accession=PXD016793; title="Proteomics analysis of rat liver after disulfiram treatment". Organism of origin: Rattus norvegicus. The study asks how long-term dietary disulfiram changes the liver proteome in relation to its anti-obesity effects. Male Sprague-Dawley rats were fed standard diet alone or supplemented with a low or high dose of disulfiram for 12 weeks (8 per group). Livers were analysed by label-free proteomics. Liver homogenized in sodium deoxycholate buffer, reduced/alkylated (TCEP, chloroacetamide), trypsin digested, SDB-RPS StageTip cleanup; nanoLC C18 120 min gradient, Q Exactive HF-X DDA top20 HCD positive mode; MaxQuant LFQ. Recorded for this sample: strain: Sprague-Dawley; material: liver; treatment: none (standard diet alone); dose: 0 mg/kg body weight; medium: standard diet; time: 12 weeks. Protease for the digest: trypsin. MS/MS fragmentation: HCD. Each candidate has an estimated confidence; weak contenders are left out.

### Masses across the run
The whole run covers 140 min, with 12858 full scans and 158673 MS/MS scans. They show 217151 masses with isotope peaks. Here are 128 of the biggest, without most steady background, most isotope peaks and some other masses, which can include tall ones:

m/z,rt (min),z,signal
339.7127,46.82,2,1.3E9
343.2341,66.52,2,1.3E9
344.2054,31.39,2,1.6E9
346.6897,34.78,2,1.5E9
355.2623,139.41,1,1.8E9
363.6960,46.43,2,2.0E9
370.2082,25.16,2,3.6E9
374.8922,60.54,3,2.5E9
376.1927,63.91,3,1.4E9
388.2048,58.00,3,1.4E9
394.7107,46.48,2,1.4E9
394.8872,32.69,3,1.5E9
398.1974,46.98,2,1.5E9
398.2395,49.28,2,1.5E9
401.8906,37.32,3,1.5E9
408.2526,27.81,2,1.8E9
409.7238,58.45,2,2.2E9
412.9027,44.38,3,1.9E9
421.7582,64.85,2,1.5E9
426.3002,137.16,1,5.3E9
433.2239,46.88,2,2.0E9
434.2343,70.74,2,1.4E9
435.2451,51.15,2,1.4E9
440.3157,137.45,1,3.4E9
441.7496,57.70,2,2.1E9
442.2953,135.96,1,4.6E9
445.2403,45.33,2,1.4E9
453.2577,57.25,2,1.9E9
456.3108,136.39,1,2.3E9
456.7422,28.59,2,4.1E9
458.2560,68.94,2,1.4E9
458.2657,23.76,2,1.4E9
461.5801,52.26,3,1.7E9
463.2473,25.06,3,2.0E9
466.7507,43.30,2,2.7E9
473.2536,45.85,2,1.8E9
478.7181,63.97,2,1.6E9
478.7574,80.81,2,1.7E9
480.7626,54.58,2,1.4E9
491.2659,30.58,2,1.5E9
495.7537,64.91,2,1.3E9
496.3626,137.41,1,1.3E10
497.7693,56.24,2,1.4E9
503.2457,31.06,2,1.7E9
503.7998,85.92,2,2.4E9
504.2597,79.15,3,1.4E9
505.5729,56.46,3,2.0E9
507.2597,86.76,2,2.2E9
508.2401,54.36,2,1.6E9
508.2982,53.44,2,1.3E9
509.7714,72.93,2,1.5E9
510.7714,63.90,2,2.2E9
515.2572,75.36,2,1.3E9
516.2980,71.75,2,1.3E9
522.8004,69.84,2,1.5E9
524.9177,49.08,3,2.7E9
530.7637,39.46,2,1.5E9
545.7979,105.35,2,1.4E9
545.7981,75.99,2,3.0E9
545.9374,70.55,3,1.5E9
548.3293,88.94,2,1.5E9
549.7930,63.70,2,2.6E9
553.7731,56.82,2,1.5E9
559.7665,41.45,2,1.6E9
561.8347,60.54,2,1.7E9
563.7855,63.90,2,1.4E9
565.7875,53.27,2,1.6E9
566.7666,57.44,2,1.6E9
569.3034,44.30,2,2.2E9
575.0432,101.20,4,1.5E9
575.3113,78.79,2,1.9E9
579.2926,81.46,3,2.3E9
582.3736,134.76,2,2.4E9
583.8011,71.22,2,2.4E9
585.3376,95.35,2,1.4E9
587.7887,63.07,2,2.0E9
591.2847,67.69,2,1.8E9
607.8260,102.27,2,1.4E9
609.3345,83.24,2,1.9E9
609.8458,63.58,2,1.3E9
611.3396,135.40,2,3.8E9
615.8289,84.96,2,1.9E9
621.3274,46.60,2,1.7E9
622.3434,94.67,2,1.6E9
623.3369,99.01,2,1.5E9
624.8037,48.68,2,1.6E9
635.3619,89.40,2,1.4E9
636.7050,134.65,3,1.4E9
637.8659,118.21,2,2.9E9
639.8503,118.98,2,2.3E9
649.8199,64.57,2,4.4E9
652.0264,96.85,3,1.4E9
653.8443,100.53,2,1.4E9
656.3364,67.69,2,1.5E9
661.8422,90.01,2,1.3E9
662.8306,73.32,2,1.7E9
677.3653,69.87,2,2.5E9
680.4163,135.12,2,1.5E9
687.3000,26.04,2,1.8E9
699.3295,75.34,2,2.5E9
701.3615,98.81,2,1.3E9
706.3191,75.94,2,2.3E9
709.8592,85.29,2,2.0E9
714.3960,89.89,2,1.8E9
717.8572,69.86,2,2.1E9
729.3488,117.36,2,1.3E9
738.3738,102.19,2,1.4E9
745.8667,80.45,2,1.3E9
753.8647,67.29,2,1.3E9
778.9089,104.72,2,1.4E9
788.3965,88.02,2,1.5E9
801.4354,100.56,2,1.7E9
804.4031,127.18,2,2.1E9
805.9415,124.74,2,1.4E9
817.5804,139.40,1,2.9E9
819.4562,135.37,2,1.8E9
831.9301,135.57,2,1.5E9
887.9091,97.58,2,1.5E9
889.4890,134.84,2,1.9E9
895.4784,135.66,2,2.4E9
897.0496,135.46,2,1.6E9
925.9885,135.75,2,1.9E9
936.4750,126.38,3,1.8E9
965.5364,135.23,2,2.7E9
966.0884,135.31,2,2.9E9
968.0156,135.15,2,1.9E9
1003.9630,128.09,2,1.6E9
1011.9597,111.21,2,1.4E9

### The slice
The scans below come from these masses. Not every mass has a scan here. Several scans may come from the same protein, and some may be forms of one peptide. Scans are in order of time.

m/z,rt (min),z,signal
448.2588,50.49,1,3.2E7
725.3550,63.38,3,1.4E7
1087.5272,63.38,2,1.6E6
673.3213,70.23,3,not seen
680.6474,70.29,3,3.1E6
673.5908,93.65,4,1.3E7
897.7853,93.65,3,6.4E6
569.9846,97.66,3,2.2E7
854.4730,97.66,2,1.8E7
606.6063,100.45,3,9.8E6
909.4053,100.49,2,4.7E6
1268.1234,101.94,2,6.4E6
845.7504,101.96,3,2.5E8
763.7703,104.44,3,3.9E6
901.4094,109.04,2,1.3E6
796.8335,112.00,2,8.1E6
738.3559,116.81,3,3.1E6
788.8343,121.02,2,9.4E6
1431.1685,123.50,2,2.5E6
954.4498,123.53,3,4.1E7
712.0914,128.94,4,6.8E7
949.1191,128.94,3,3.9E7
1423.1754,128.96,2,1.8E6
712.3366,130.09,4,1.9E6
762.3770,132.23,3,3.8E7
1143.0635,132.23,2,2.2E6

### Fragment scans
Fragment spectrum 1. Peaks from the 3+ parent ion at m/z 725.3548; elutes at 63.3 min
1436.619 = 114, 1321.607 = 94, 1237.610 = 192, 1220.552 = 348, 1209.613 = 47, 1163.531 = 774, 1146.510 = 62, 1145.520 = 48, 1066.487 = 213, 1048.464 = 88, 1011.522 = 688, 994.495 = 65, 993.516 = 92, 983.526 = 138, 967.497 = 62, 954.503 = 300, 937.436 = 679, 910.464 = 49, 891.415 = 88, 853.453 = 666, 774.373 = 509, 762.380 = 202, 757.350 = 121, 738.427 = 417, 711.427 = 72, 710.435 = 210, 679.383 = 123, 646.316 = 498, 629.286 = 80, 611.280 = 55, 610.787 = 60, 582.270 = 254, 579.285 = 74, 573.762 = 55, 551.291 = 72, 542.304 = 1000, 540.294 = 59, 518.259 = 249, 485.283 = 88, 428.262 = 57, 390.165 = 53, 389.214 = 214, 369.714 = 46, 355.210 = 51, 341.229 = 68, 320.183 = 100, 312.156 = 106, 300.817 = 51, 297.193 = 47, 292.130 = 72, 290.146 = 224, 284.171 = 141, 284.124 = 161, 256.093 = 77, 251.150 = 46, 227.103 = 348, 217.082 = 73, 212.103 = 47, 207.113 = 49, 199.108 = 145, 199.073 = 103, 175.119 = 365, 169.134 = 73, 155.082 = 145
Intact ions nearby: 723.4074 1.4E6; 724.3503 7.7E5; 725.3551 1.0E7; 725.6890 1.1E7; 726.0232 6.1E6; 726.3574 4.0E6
Best candidate: RLASGGPVDTGPEYQQEVDR
Certainty: 0.99
Assignments:
155.082	internal GP
175.119	y1
199.073	internal DT-H2O
199.108	internal PE-CO
212.103	internal GGP
217.082	internal DT
227.103	internal PE
284.124	internal GPE
290.146	y2
292.130	internal YQ
312.156	internal PVD
320.183	b7^2+
341.229	b3
369.714	b8^2+
389.214	y3
390.165	internal PEY
428.262	b4
485.283	b5
518.259	y4
542.304	b6
573.762	y9-NH3^2+
582.270	y9^2+
610.787	y10^2+
629.286	y5-NH3
646.316	y5
710.435	a8
738.427	b8
757.350	y6-NH3
774.373	y6
853.453	b9
937.436	y7
954.503	b10
983.526	a11
993.516	b11-H2O
994.495	b11-NH3
1011.522	b11
1048.464	y8-H2O
1066.487	y8
1145.520	y9-H2O
1146.510	y9-NH3
1163.531	y9
1220.552	y10
1237.610	b13
1321.607	y11
1436.619	y12

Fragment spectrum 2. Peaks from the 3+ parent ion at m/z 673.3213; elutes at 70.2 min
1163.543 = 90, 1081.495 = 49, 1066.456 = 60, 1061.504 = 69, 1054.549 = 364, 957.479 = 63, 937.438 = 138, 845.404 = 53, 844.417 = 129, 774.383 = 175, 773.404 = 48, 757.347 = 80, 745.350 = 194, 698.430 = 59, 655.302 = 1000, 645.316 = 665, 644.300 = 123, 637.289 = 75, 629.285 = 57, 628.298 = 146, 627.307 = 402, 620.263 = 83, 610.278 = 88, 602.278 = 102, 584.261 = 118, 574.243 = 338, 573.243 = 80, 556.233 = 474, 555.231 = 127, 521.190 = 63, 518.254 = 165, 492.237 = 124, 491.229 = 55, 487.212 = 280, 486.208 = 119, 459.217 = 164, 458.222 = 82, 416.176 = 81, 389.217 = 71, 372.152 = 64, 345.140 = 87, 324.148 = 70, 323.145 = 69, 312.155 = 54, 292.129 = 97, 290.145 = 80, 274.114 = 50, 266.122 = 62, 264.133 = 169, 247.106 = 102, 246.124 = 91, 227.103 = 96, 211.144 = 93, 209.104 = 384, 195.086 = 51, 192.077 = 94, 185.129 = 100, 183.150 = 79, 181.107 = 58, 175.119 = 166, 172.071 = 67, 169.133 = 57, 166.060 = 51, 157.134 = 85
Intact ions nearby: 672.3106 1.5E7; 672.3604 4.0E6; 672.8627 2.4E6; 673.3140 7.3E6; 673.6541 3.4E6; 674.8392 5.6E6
Relative to scan 1, this peptide measures about 156.10 Da lighter. Recurring here: scan 1's y1, y2, y3, y4, y6, y7 and y9. Shifted by that mass: scan 1's b3 to 185.129 (b2 here), b13 to 1081.495 (b12 here).
Best candidate: LASGGPVDTGPEYQQEVDR
Certainty: 0.99
Assignments:
157.134	a2
175.119	y1
185.129	b2
290.145	y2
389.217	y3
518.254	y4
602.278	y10-NH3^2+
628.298	y5-H2O
629.285	y5-NH3
757.347	y6-NH3
774.383	y6
845.404	y15^2+
937.438	y7
1081.495	b12
1163.543	y9

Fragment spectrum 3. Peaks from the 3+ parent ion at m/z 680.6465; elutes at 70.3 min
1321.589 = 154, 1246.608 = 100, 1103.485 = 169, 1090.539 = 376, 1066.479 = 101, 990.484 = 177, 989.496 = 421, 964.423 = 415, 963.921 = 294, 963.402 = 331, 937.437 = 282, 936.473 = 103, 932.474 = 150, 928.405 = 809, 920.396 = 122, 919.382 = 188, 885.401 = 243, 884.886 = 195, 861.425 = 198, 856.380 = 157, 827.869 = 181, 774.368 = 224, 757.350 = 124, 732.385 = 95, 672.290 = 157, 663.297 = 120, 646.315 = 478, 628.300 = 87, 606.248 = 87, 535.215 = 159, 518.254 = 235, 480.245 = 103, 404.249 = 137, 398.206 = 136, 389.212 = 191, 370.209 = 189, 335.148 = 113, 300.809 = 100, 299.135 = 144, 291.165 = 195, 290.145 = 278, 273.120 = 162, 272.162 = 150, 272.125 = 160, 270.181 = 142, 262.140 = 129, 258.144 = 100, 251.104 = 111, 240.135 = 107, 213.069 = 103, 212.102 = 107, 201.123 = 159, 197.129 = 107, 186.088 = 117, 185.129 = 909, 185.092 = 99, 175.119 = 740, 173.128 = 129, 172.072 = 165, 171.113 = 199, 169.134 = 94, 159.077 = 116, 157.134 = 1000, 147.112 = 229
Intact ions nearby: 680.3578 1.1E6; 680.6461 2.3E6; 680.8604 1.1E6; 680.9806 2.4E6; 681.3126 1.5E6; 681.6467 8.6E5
Against scan 2, this peptide measures about 21.98 Da heavier. Recurring here: that scan's b2, y1, y2, y3, y4, y6 and y7. Shifted by that mass, divided by the ion's charge: scan 2's b12 to 1103.485, y15^2+ to 856.380.
Best candidate: LASGGPVDTGPEYQQEVDR with a sodium ion in place of a proton (+21.982 Da) (unlocalised)
Certainty: 0.90
Assignments:
157.134	a2
159.077	internal AS
169.134	internal PV-CO
175.119	y1
185.129	b2
197.129	internal PV
212.102	internal GGP
272.162	b3
273.120	y2-NH3
290.145	y2
299.135	internal SGGP
389.212	y3
518.254	y4
628.300	y5-H2O
646.315	y5
757.350	y6-NH3
774.368	y6
827.869	y14^2+
856.380	y15^2+
884.886	y16^2+
920.396	y7-NH3
928.405	y17^2+
937.437	y7
963.921	y18^2+
964.423	y18^2+ isotope
1066.479	y8
1103.485	b12
1321.589	y11

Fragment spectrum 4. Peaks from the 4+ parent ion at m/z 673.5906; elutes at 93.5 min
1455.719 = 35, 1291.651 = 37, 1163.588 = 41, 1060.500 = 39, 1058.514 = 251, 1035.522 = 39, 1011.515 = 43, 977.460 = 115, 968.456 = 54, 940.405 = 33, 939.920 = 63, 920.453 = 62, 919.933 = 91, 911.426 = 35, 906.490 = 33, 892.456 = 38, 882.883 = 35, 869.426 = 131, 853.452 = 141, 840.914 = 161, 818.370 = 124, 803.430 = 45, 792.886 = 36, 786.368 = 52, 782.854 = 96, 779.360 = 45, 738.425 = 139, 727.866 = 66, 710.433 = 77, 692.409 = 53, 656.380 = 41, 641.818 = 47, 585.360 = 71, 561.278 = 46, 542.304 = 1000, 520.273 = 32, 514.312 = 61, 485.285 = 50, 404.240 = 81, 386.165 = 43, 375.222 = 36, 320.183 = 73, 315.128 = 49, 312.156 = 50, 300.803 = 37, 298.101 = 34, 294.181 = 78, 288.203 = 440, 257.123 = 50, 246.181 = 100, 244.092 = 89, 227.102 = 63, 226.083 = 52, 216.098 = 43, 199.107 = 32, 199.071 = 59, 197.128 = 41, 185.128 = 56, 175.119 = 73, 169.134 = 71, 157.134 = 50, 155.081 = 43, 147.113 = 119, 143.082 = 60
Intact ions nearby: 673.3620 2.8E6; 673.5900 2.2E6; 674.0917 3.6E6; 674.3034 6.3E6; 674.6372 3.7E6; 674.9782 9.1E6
Relative to scan 1, this peptide measures about 517.29 Da heavier. The peaks in common include scan 1's b5, b6, b7^2+, b8, b9 and b11. Moved by the same mass, divided by the ion's charge: that scan's y1 to 692.409 (y5 here), y9^2+ to 840.914 (y13^2+ here), y10^2+ to 869.426 (y14^2+ here).
Best candidate: RLASGGPVDTGPEYQQEVDRELFK
Certainty: 0.99
Assignments:
147.113	y1
155.081	internal GP
157.134	internal LA-CO
169.134	internal PV-CO
185.128	internal LA
197.128	internal PV
199.107	internal PE-CO
216.098	internal ASG
227.102	internal PE
257.123	internal QQ
294.181	y2
312.156	internal PVD
320.183	b7^2+
386.165	internal QQE
485.285	b5
514.312	a6
542.304	b6
692.409	y5
710.433	a8
727.866	y11^2+
738.425	b8
840.914	y13^2+
853.452	b9
869.426	y14^2+
968.456	y16-H2O^2+
977.460	y16^2+
1011.515	b11

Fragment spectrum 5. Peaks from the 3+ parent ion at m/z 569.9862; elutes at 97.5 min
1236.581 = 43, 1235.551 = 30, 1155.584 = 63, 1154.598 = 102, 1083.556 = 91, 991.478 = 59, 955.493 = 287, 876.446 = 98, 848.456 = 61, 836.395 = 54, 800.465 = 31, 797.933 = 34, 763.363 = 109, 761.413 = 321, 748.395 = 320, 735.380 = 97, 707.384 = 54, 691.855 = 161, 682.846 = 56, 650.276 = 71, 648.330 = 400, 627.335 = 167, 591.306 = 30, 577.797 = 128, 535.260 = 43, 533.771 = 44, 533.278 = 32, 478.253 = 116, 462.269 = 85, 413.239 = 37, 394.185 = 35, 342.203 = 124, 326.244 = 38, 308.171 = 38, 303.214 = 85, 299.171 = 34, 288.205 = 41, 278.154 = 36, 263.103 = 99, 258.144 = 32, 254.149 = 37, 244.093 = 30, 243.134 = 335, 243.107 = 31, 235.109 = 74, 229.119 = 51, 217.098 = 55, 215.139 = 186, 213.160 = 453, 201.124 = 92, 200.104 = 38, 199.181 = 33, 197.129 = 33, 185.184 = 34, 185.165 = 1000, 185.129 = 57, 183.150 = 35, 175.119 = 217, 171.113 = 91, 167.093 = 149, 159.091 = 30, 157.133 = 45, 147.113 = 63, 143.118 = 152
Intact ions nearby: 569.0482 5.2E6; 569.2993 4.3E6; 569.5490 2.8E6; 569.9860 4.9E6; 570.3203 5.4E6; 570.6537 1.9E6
Best candidate: LVLEVAQH[Carbamidomethyl]LGESTVR
Certainty: 0.90
Assignments:
143.118	internal VA-CO
171.113	internal VA
175.119	y1
185.165	a2
200.104	internal AQ
201.124	internal TV
213.160	b2
215.139	internal LE-CO
229.119	internal EV
243.134	internal LE
299.171	internal VAQ
308.171	internal H[Carbamidomethyl]L
326.244	b3
342.203	internal VLE
394.185	internal AQH[Carbamidomethyl]
413.239	internal LEVA
462.269	y4
478.253	y8^2+
533.278	y9-H2O^2+
533.771	y9-NH3^2+
577.797	y10^2+
591.306	y5
627.335	y11^2+
648.330	y6
682.846	y12-H2O^2+
691.855	y12^2+
748.395	y13^2+
761.413	y7
797.933	y14^2+
955.493	y8
1083.556	y9
1154.598	y10

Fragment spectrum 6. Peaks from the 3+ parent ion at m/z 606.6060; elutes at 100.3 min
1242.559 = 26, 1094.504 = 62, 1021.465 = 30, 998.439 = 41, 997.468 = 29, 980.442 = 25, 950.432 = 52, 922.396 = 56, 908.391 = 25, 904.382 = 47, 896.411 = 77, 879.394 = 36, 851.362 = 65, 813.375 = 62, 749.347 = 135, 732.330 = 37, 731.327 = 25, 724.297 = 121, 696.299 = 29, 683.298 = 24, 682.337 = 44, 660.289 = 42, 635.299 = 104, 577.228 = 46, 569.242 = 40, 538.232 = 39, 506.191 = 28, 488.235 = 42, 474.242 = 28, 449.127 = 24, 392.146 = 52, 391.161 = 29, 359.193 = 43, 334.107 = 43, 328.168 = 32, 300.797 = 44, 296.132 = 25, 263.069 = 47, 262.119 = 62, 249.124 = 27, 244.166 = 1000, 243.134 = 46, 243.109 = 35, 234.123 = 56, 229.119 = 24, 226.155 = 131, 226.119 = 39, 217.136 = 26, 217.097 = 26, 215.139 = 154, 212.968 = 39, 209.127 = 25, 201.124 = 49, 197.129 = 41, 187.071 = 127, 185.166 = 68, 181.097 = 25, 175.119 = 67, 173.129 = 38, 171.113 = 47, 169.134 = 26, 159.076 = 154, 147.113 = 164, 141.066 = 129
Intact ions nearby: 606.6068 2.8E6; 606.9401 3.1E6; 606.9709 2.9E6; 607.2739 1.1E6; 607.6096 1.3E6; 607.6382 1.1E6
Best candidate: GEM[Oxidation]DKFPTFNFEDPK
Certainty: 0.99
Assignments:
147.113	y1
159.076	a2
187.071	b2
226.155	y2-H2O
234.123	internal FN-CO
244.166	y2
249.124	internal TF
262.119	internal FN
263.069	internal M[Oxidation]D
334.107	b3
359.193	y3
391.161	internal NFE
392.146	internal FED
449.127	b4
488.235	y4
506.191	internal NFED
538.232	internal M[Oxidation]DKF
577.228	b5
635.299	y5
696.299	a6
724.297	b6
731.327	y6-H2O
749.347	y6
879.394	y7-NH3
896.411	y7
904.382	b8-H2O
922.396	b8
980.442	y8-NH3
997.468	y8
1094.504	y9

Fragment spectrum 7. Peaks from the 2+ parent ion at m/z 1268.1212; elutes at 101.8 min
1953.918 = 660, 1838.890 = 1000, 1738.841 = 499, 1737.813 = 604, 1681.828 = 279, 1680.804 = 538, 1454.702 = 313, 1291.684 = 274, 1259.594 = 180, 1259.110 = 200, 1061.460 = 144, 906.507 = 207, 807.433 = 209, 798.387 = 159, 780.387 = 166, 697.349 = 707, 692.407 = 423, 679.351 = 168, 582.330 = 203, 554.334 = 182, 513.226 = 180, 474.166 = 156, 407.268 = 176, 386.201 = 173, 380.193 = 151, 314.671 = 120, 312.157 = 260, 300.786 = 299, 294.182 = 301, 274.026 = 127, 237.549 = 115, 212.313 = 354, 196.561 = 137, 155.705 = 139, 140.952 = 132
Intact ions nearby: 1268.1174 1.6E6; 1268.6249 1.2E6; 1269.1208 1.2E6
Compared with scan 4, this peptide measures about 156.11 Da lighter. The peaks in common include scan 4's y2 and y5. Moved by the same mass: scan 4's b6 to 386.201 (b5 here), b8 to 582.330 (b7 here), b9 to 697.349 (b8 here).
Best candidate: LASGGPVDTGPEYQQEVDRELFK
Certainty: 0.99
Assignments:
294.182	y2
386.201	b5
407.268	y3
582.330	b7
679.351	b8-H2O
692.407	y5
697.349	b8
780.387	b9-H2O
798.387	b9
807.433	y6
906.507	y7
1259.110	precursor-H2O^2+
1259.594	precursor-NH3^2+
1291.684	y10
1454.702	y11
1680.804	y13
1737.813	y14
1838.890	y15
1953.918	y16

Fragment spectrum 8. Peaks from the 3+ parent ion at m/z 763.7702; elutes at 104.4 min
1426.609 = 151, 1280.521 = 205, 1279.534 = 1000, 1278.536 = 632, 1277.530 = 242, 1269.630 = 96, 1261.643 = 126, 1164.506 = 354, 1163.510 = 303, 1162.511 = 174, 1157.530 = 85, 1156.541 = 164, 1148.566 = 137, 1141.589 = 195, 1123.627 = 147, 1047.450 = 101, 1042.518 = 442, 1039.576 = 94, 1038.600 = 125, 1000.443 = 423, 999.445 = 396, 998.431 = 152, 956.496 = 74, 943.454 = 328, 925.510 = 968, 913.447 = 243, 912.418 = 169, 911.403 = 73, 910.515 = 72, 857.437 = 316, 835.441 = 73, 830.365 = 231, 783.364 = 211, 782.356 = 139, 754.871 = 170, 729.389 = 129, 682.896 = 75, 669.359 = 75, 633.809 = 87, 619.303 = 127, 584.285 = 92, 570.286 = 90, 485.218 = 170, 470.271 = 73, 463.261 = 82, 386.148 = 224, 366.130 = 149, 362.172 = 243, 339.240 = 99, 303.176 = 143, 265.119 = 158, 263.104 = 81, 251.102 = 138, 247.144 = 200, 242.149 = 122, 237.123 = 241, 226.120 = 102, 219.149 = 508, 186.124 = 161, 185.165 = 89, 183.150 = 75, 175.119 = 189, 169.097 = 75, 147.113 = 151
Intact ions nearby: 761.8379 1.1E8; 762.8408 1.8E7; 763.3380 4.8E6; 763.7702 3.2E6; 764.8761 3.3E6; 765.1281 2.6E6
Best candidate: GQK[Carbamidomethyl]VLDSGAPIKIPVGPETLGR
Certainty: 0.35
Assignments:
175.119	y1
463.261	y9^2+
470.271	b4
682.896	b13^2+
729.389	y7
910.515	y18^2+
925.510	y9
1038.600	y10
1123.627	b11

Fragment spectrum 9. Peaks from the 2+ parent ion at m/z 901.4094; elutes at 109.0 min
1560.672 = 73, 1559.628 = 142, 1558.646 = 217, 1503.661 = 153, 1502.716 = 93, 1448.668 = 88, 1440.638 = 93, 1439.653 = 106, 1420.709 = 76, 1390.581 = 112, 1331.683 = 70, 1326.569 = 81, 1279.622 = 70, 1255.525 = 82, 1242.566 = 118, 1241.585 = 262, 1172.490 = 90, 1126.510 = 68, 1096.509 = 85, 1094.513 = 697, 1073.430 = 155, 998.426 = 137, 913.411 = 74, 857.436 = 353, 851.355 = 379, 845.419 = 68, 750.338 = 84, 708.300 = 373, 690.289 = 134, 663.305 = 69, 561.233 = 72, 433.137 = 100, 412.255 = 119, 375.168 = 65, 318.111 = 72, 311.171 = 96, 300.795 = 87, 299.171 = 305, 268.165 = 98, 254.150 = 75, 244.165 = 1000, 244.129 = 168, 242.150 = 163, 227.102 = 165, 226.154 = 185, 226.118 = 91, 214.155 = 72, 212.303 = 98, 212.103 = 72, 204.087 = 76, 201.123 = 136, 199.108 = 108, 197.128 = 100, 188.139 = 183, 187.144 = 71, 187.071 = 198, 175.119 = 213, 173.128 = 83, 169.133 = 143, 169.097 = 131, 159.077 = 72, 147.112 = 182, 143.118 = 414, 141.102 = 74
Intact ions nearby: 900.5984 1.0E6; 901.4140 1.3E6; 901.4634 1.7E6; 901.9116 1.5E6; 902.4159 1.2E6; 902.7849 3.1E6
Compared with scan 6, the neutral mass is about 15.99 Da lighter. Recurring here: that scan's b2, y1, y2 and y9. Shifted by that mass: scan 6's b3 to 318.111, b4 to 433.137, b5 to 561.233, b6 to 708.300.
Best candidate: GEMDKFPTFNFEDPK
Certainty: 0.99
Assignments:
147.112	y1
159.077	a2
187.071	b2
226.154	y2-H2O
244.165	y2
318.111	b3
375.168	internal MDK
433.137	b4
561.233	b5
690.289	b6-H2O
708.300	b6
1094.513	y9
1241.585	y10
1558.646	b13

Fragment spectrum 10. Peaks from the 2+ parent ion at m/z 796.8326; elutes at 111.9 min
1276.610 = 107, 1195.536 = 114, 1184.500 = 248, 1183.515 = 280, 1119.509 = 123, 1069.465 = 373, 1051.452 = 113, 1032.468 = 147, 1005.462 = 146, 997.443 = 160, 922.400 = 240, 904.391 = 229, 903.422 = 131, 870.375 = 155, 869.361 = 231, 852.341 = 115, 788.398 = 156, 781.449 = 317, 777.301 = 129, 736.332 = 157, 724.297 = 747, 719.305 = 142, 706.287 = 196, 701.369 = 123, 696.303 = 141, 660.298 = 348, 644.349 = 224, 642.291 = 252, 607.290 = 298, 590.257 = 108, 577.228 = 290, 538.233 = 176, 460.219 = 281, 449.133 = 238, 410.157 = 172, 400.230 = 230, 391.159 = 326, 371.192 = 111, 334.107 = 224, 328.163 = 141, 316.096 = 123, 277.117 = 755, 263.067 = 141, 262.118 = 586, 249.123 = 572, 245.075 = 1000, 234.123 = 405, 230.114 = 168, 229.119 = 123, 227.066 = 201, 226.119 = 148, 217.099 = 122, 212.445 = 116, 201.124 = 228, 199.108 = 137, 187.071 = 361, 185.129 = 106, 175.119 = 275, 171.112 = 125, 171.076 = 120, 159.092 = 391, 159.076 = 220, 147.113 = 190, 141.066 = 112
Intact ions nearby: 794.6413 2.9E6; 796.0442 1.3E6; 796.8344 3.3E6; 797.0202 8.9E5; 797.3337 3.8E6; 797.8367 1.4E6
Relative to scan 6, the neutral mass is about 225.15 Da lighter. Recurring here: scan 6's b2, b3, b4, b5, b6 and b8. Shifted by that mass: that scan's y5 to 410.157 (y3 here), y9 to 869.361 (y7 here).
Best candidate: GEM[Oxidation]DKFPTFNFED
Certainty: 0.99
Assignments:
159.076	a2
187.071	b2
245.075	y2-H2O
316.096	b3-H2O
334.107	b3
391.159	internal NFE
410.157	y3
449.133	b4
460.219	internal PTFN
538.233	internal M[Oxidation]DKF
577.228	b5
607.290	internal PTFNF
660.298	b6-CH4SO
696.303	a6
706.287	b6-H2O
724.297	b6
736.332	internal PTFNFE
852.341	y7-NH3
869.361	y7
904.391	b8-H2O
922.400	b8
1005.462	b9-CH4SO
1051.452	b9-H2O
1069.465	b9
1119.509	b10-CH4SO
1183.515	b10

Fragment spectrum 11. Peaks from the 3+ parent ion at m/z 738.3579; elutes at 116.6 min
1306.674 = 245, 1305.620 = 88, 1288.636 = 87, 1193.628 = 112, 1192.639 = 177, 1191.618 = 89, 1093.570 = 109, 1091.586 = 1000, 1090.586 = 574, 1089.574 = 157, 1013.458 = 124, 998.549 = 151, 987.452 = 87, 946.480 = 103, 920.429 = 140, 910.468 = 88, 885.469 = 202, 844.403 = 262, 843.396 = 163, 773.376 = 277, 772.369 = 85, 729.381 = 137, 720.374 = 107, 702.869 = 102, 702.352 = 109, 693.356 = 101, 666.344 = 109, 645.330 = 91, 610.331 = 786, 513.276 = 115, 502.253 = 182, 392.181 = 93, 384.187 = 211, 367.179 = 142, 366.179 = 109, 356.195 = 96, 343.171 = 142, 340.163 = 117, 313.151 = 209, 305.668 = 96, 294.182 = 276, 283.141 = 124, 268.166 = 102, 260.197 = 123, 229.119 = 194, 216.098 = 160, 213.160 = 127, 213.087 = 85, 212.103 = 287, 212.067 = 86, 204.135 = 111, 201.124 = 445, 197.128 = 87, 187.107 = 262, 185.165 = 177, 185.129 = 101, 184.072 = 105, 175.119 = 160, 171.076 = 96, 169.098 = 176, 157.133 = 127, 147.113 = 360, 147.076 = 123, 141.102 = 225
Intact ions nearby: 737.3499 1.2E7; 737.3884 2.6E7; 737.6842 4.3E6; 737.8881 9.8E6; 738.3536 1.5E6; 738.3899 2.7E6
Best candidate: no reliable match

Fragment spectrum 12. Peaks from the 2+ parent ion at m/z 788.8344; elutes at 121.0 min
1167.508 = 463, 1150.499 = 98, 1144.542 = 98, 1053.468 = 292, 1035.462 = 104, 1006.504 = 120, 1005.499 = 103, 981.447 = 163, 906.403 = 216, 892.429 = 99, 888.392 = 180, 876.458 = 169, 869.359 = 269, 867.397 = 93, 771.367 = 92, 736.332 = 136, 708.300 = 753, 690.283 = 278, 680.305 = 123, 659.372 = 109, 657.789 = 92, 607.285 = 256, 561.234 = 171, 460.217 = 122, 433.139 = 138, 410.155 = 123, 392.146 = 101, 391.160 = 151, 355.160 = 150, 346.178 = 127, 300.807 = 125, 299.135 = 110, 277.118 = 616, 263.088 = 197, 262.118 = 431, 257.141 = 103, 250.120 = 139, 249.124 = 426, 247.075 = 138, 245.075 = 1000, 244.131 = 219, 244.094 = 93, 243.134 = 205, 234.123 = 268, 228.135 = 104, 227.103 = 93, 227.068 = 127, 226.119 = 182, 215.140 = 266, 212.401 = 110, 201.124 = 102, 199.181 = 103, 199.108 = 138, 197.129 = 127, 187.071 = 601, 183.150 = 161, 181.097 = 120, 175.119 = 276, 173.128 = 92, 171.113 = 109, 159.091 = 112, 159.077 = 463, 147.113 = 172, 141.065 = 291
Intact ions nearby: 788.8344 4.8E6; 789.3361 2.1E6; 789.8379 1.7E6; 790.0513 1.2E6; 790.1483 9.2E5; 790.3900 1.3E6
Relative to scan 10, the neutral mass is about 16.00 Da lighter. Recurring here: scan 10's b2, y3 and y7. Moved by the same mass: scan 10's b4 to 433.139, b5 to 561.234, b6 to 708.300, b8 to 906.403, b9 to 1053.468.
Best candidate: GEMDKFPTFNFED
Certainty: 0.99
Assignments:
159.077	a2
171.113	internal PT-CO
181.097	internal PT-H2O
187.071	b2
199.108	internal PT
234.123	internal FN-CO
244.131	internal DK
245.075	y2-H2O
247.075	internal MD
249.124	internal TF
262.118	internal FN
263.088	y2
277.118	internal FE
346.178	internal FPT
391.160	internal NFE
392.146	y3-H2O
410.155	y3
433.139	b4
460.217	internal PTFN
561.234	b5
607.285	internal PTFNF
657.789	b11^2+
680.305	a6
690.283	b6-H2O
708.300	b6
736.332	internal PTFNFE
869.359	y7
888.392	b8-H2O
906.403	b8
1035.462	b9-H2O
1053.468	b9
1144.542	y9
1150.499	b10-NH3
1167.508	b10

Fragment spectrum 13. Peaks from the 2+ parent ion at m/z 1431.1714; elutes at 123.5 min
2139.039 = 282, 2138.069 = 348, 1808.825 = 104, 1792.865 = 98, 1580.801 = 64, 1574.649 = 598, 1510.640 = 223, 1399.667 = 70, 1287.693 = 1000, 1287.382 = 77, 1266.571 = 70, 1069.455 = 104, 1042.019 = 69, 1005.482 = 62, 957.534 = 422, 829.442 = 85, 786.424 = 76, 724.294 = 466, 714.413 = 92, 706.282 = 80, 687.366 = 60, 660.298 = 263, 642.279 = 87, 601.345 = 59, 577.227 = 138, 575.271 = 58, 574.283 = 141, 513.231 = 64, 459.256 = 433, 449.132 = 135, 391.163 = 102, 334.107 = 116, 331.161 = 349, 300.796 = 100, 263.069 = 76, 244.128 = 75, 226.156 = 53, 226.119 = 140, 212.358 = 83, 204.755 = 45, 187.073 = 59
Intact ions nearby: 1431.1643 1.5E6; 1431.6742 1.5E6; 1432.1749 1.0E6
Against scan 6, the neutral mass is about 1043.53 Da heavier. Recurring here: scan 6's b2, b3, b4, b5 and b6. Moved by the same mass: scan 6's y2 to 1287.693 (y11 here), y6 to 1792.865 (y15 here), y9 to 2138.069 (y18 here).
Best candidate: GEM[Oxidation]DKFPTFNFEDPKFEVLDKPQS
Certainty: 0.99
Assignments:
187.073	b2
226.119	internal PQ
226.156	internal PK
244.128	internal DK
263.069	internal M[Oxidation]D
331.161	y3
334.107	b3
391.163	internal M[Oxidation]DK
449.132	b4
459.256	y4
513.231	b5-CH4SO
574.283	y5
577.227	b5
660.298	b6-CH4SO
687.366	y6
706.282	b6-H2O
714.413	internal PKFEVL
724.294	b6
786.424	y7
1069.455	b9
1266.571	b11-CH4SO
1287.693	y11
1510.640	b13-CH4SO
1574.649	b13
1792.865	y15
2138.069	y18

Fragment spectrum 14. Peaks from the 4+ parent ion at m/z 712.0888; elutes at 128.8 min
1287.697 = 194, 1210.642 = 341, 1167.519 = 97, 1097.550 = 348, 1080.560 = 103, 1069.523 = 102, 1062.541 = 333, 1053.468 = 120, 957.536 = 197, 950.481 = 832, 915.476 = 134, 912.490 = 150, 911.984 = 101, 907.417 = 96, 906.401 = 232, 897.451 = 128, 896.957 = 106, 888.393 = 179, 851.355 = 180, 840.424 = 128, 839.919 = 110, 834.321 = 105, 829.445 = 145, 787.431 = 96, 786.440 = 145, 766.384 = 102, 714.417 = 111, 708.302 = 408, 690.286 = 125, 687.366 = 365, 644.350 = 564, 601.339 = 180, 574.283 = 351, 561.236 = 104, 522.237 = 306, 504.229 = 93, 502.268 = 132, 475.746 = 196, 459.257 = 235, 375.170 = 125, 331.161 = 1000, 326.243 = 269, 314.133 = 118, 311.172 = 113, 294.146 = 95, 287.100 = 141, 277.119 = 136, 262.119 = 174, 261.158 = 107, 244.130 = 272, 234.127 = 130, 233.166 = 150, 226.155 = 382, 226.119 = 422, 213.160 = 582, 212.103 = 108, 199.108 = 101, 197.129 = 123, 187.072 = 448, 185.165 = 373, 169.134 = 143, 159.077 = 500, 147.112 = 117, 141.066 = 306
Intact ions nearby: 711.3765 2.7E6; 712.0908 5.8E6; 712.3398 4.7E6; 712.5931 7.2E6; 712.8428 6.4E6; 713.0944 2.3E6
Relative to scan 13, this peptide measures about 16.00 Da lighter. The peaks in common include that scan's b2, y3, y4, y5, y6, y7 and y11. Shifted by that mass: that scan's b5 to 561.236, b6 to 708.302, b9 to 1053.468.
Best candidate: GEMDKFPTFNFEDPKFEVLDKPQS
Certainty: 0.99
Assignments:
159.077	a2
185.165	internal VL-CO
187.072	b2
199.108	internal PT
213.160	internal VL
226.119	internal PQ
226.155	internal PK
244.130	internal DK
262.119	internal FN
277.119	internal FE
314.133	y3-NH3
331.161	y3
375.170	internal MDK
459.257	y4
502.268	internal PKFE
522.237	internal MDKF
561.236	b5
574.283	y5
601.339	internal PKFEV
644.350	y11^2+
687.366	y6
690.286	b6-H2O
708.302	b6
714.417	internal PKFEVL
766.384	y13^2+
786.440	y7
839.919	y14^2+
840.424	y14^2+ isotope
888.393	b8-H2O
906.401	b8
915.476	y8
1053.468	b9
1062.541	y9
1069.523	y18^2+
1167.519	b10
1287.697	y11

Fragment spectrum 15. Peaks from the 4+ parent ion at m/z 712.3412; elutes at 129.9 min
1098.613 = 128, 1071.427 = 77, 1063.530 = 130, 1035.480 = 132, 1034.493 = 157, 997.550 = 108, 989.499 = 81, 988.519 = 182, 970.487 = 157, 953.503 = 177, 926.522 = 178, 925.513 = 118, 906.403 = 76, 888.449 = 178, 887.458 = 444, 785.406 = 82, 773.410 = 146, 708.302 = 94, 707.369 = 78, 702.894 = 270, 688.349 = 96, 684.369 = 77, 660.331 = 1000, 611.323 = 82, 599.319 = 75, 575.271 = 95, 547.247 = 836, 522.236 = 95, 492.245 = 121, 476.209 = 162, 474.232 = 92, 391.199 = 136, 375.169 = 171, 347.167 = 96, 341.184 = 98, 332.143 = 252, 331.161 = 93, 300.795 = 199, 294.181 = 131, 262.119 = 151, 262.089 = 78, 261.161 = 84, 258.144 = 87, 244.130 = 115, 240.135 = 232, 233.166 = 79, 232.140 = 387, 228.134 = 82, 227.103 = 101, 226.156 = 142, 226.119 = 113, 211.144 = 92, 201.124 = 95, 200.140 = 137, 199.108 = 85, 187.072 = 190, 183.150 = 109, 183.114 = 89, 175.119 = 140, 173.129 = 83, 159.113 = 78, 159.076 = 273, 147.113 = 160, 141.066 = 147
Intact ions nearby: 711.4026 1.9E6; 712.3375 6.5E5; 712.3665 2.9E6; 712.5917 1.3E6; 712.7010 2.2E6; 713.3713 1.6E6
Compared with scan 14, the neutral mass is about 1.01 Da heavier. Shared peaks include scan 14's b2, b6 and b8. Moved by the same mass: that scan's y9 to 1063.530.
Best candidate: GEMDKFPTFNFEDPKFEVLDKPQ[Deamidated]S
Certainty: 0.75
Not ruled out: GEMDKFPTFNFEDPKFEVLDKPQS as its M+1 isotope [0.05]
Assignments (best match):
159.076	a2
187.072	b2
332.143	y3
575.271	y5
688.349	y6
708.302	b6
906.403	b8
1063.530	y9

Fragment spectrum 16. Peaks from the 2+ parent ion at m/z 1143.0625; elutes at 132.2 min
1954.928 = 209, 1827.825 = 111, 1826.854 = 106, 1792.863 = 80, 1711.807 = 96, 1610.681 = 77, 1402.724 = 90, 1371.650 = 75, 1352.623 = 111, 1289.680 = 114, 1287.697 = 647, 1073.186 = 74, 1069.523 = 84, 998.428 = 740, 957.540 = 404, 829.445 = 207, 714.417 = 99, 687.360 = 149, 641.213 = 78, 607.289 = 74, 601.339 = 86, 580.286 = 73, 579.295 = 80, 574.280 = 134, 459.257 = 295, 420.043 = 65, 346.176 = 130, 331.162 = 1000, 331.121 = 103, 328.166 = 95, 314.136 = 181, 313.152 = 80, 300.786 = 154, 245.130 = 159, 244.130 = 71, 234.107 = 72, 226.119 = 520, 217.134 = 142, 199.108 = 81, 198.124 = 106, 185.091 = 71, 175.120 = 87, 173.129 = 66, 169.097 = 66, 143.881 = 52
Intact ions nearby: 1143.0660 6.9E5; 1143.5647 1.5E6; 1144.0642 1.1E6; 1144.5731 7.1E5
Relative to scan 14, the neutral mass is about 560.22 Da lighter. Recurring here: scan 14's y3, y4, y5, y6, y11 and y18^2+. Shifted by that mass: that scan's b8 to 346.176 (b3 here), b10 to 607.289 (b5 here).
Best candidate: FPTFNFEDPKFEVLDKPQS
Certainty: 0.99
Assignments:
198.124	internal PQ-CO
199.108	internal PT
217.134	a2
226.119	internal PQ
234.107	y2
244.130	internal DK
245.130	b2
313.152	y3-H2O
314.136	y3-NH3
328.166	b3-H2O
331.162	y3
346.176	b3
459.257	y4
574.280	y5
579.295	a5
607.289	b5
687.360	y6
714.417	internal PKFEVL
998.428	b8
1069.523	y18^2+
1287.697	y11
1352.623	b11-H2O
1402.724	y12
1711.807	b14
1792.863	y15
1826.854	b15
1954.928	b16

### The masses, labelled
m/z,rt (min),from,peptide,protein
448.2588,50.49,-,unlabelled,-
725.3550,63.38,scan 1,RLASGGPVDTGPEYQQEVDR,Atp5pf
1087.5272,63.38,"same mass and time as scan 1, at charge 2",RLASGGPVDTGPEYQQEVDR,Atp5pf
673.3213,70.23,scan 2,LASGGPVDTGPEYQQEVDR,Atp5pf
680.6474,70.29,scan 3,"LASGGPVDTGPEYQQEVDR plus a sodium ion in place of a proton (+21.982 Da), site not determined",Atp5pf
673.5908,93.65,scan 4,RLASGGPVDTGPEYQQEVDRELFK,Atp5pf
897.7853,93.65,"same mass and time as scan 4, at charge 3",RLASGGPVDTGPEYQQEVDRELFK,Atp5pf
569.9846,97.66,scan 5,LVLEVAQH[Carbamidomethyl]LGESTVR,Atp5f1b
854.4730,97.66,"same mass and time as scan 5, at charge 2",LVLEVAQH[Carbamidomethyl]LGESTVR,Atp5f1b
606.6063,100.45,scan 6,GEM[Oxidation]DKFPTFNFEDPK,Atp5pf
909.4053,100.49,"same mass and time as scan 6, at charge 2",GEM[Oxidation]DKFPTFNFEDPK,Atp5pf
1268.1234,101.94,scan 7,LASGGPVDTGPEYQQEVDRELFK,Atp5pf
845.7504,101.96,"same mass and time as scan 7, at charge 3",LASGGPVDTGPEYQQEVDRELFK,Atp5pf
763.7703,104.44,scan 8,GQK[Carbamidomethyl]VLDSGAPIKIPVGPETLGR (only a guess),"Atp5f1b, if the peptide is right"
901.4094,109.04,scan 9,GEMDKFPTFNFEDPK,Atp5pf
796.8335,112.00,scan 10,GEM[Oxidation]DKFPTFNFED,Atp5pf
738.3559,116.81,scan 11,unlabelled,-
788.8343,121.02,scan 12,GEMDKFPTFNFED,Atp5pf
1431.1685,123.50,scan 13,GEM[Oxidation]DKFPTFNFEDPKFEVLDKPQS,Atp5pf
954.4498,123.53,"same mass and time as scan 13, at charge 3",GEM[Oxidation]DKFPTFNFEDPKFEVLDKPQS,Atp5pf
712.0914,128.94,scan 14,GEMDKFPTFNFEDPKFEVLDKPQS,Atp5pf
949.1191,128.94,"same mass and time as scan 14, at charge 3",GEMDKFPTFNFEDPKFEVLDKPQS,Atp5pf
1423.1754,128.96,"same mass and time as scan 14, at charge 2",GEMDKFPTFNFEDPKFEVLDKPQS,Atp5pf
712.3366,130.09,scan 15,GEMDKFPTFNFEDPKFEVLDKPQ[Deamidated]S (uncertain),Atp5pf
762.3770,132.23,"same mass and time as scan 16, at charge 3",FPTFNFEDPKFEVLDKPQS,Atp5pf
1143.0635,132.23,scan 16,FPTFNFEDPKFEVLDKPQS,Atp5pf

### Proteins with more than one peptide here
- Scans 1, 2, 3, 4, 6, 7, 9, 10, 12, 13, 14, 15 and 16: 8 peptides of ATP synthase peripheral stalk subunit F6, mitochondrial (Atp5pf, P21571). These scans cover residues 54-77 and 85-108 of its 108 residues.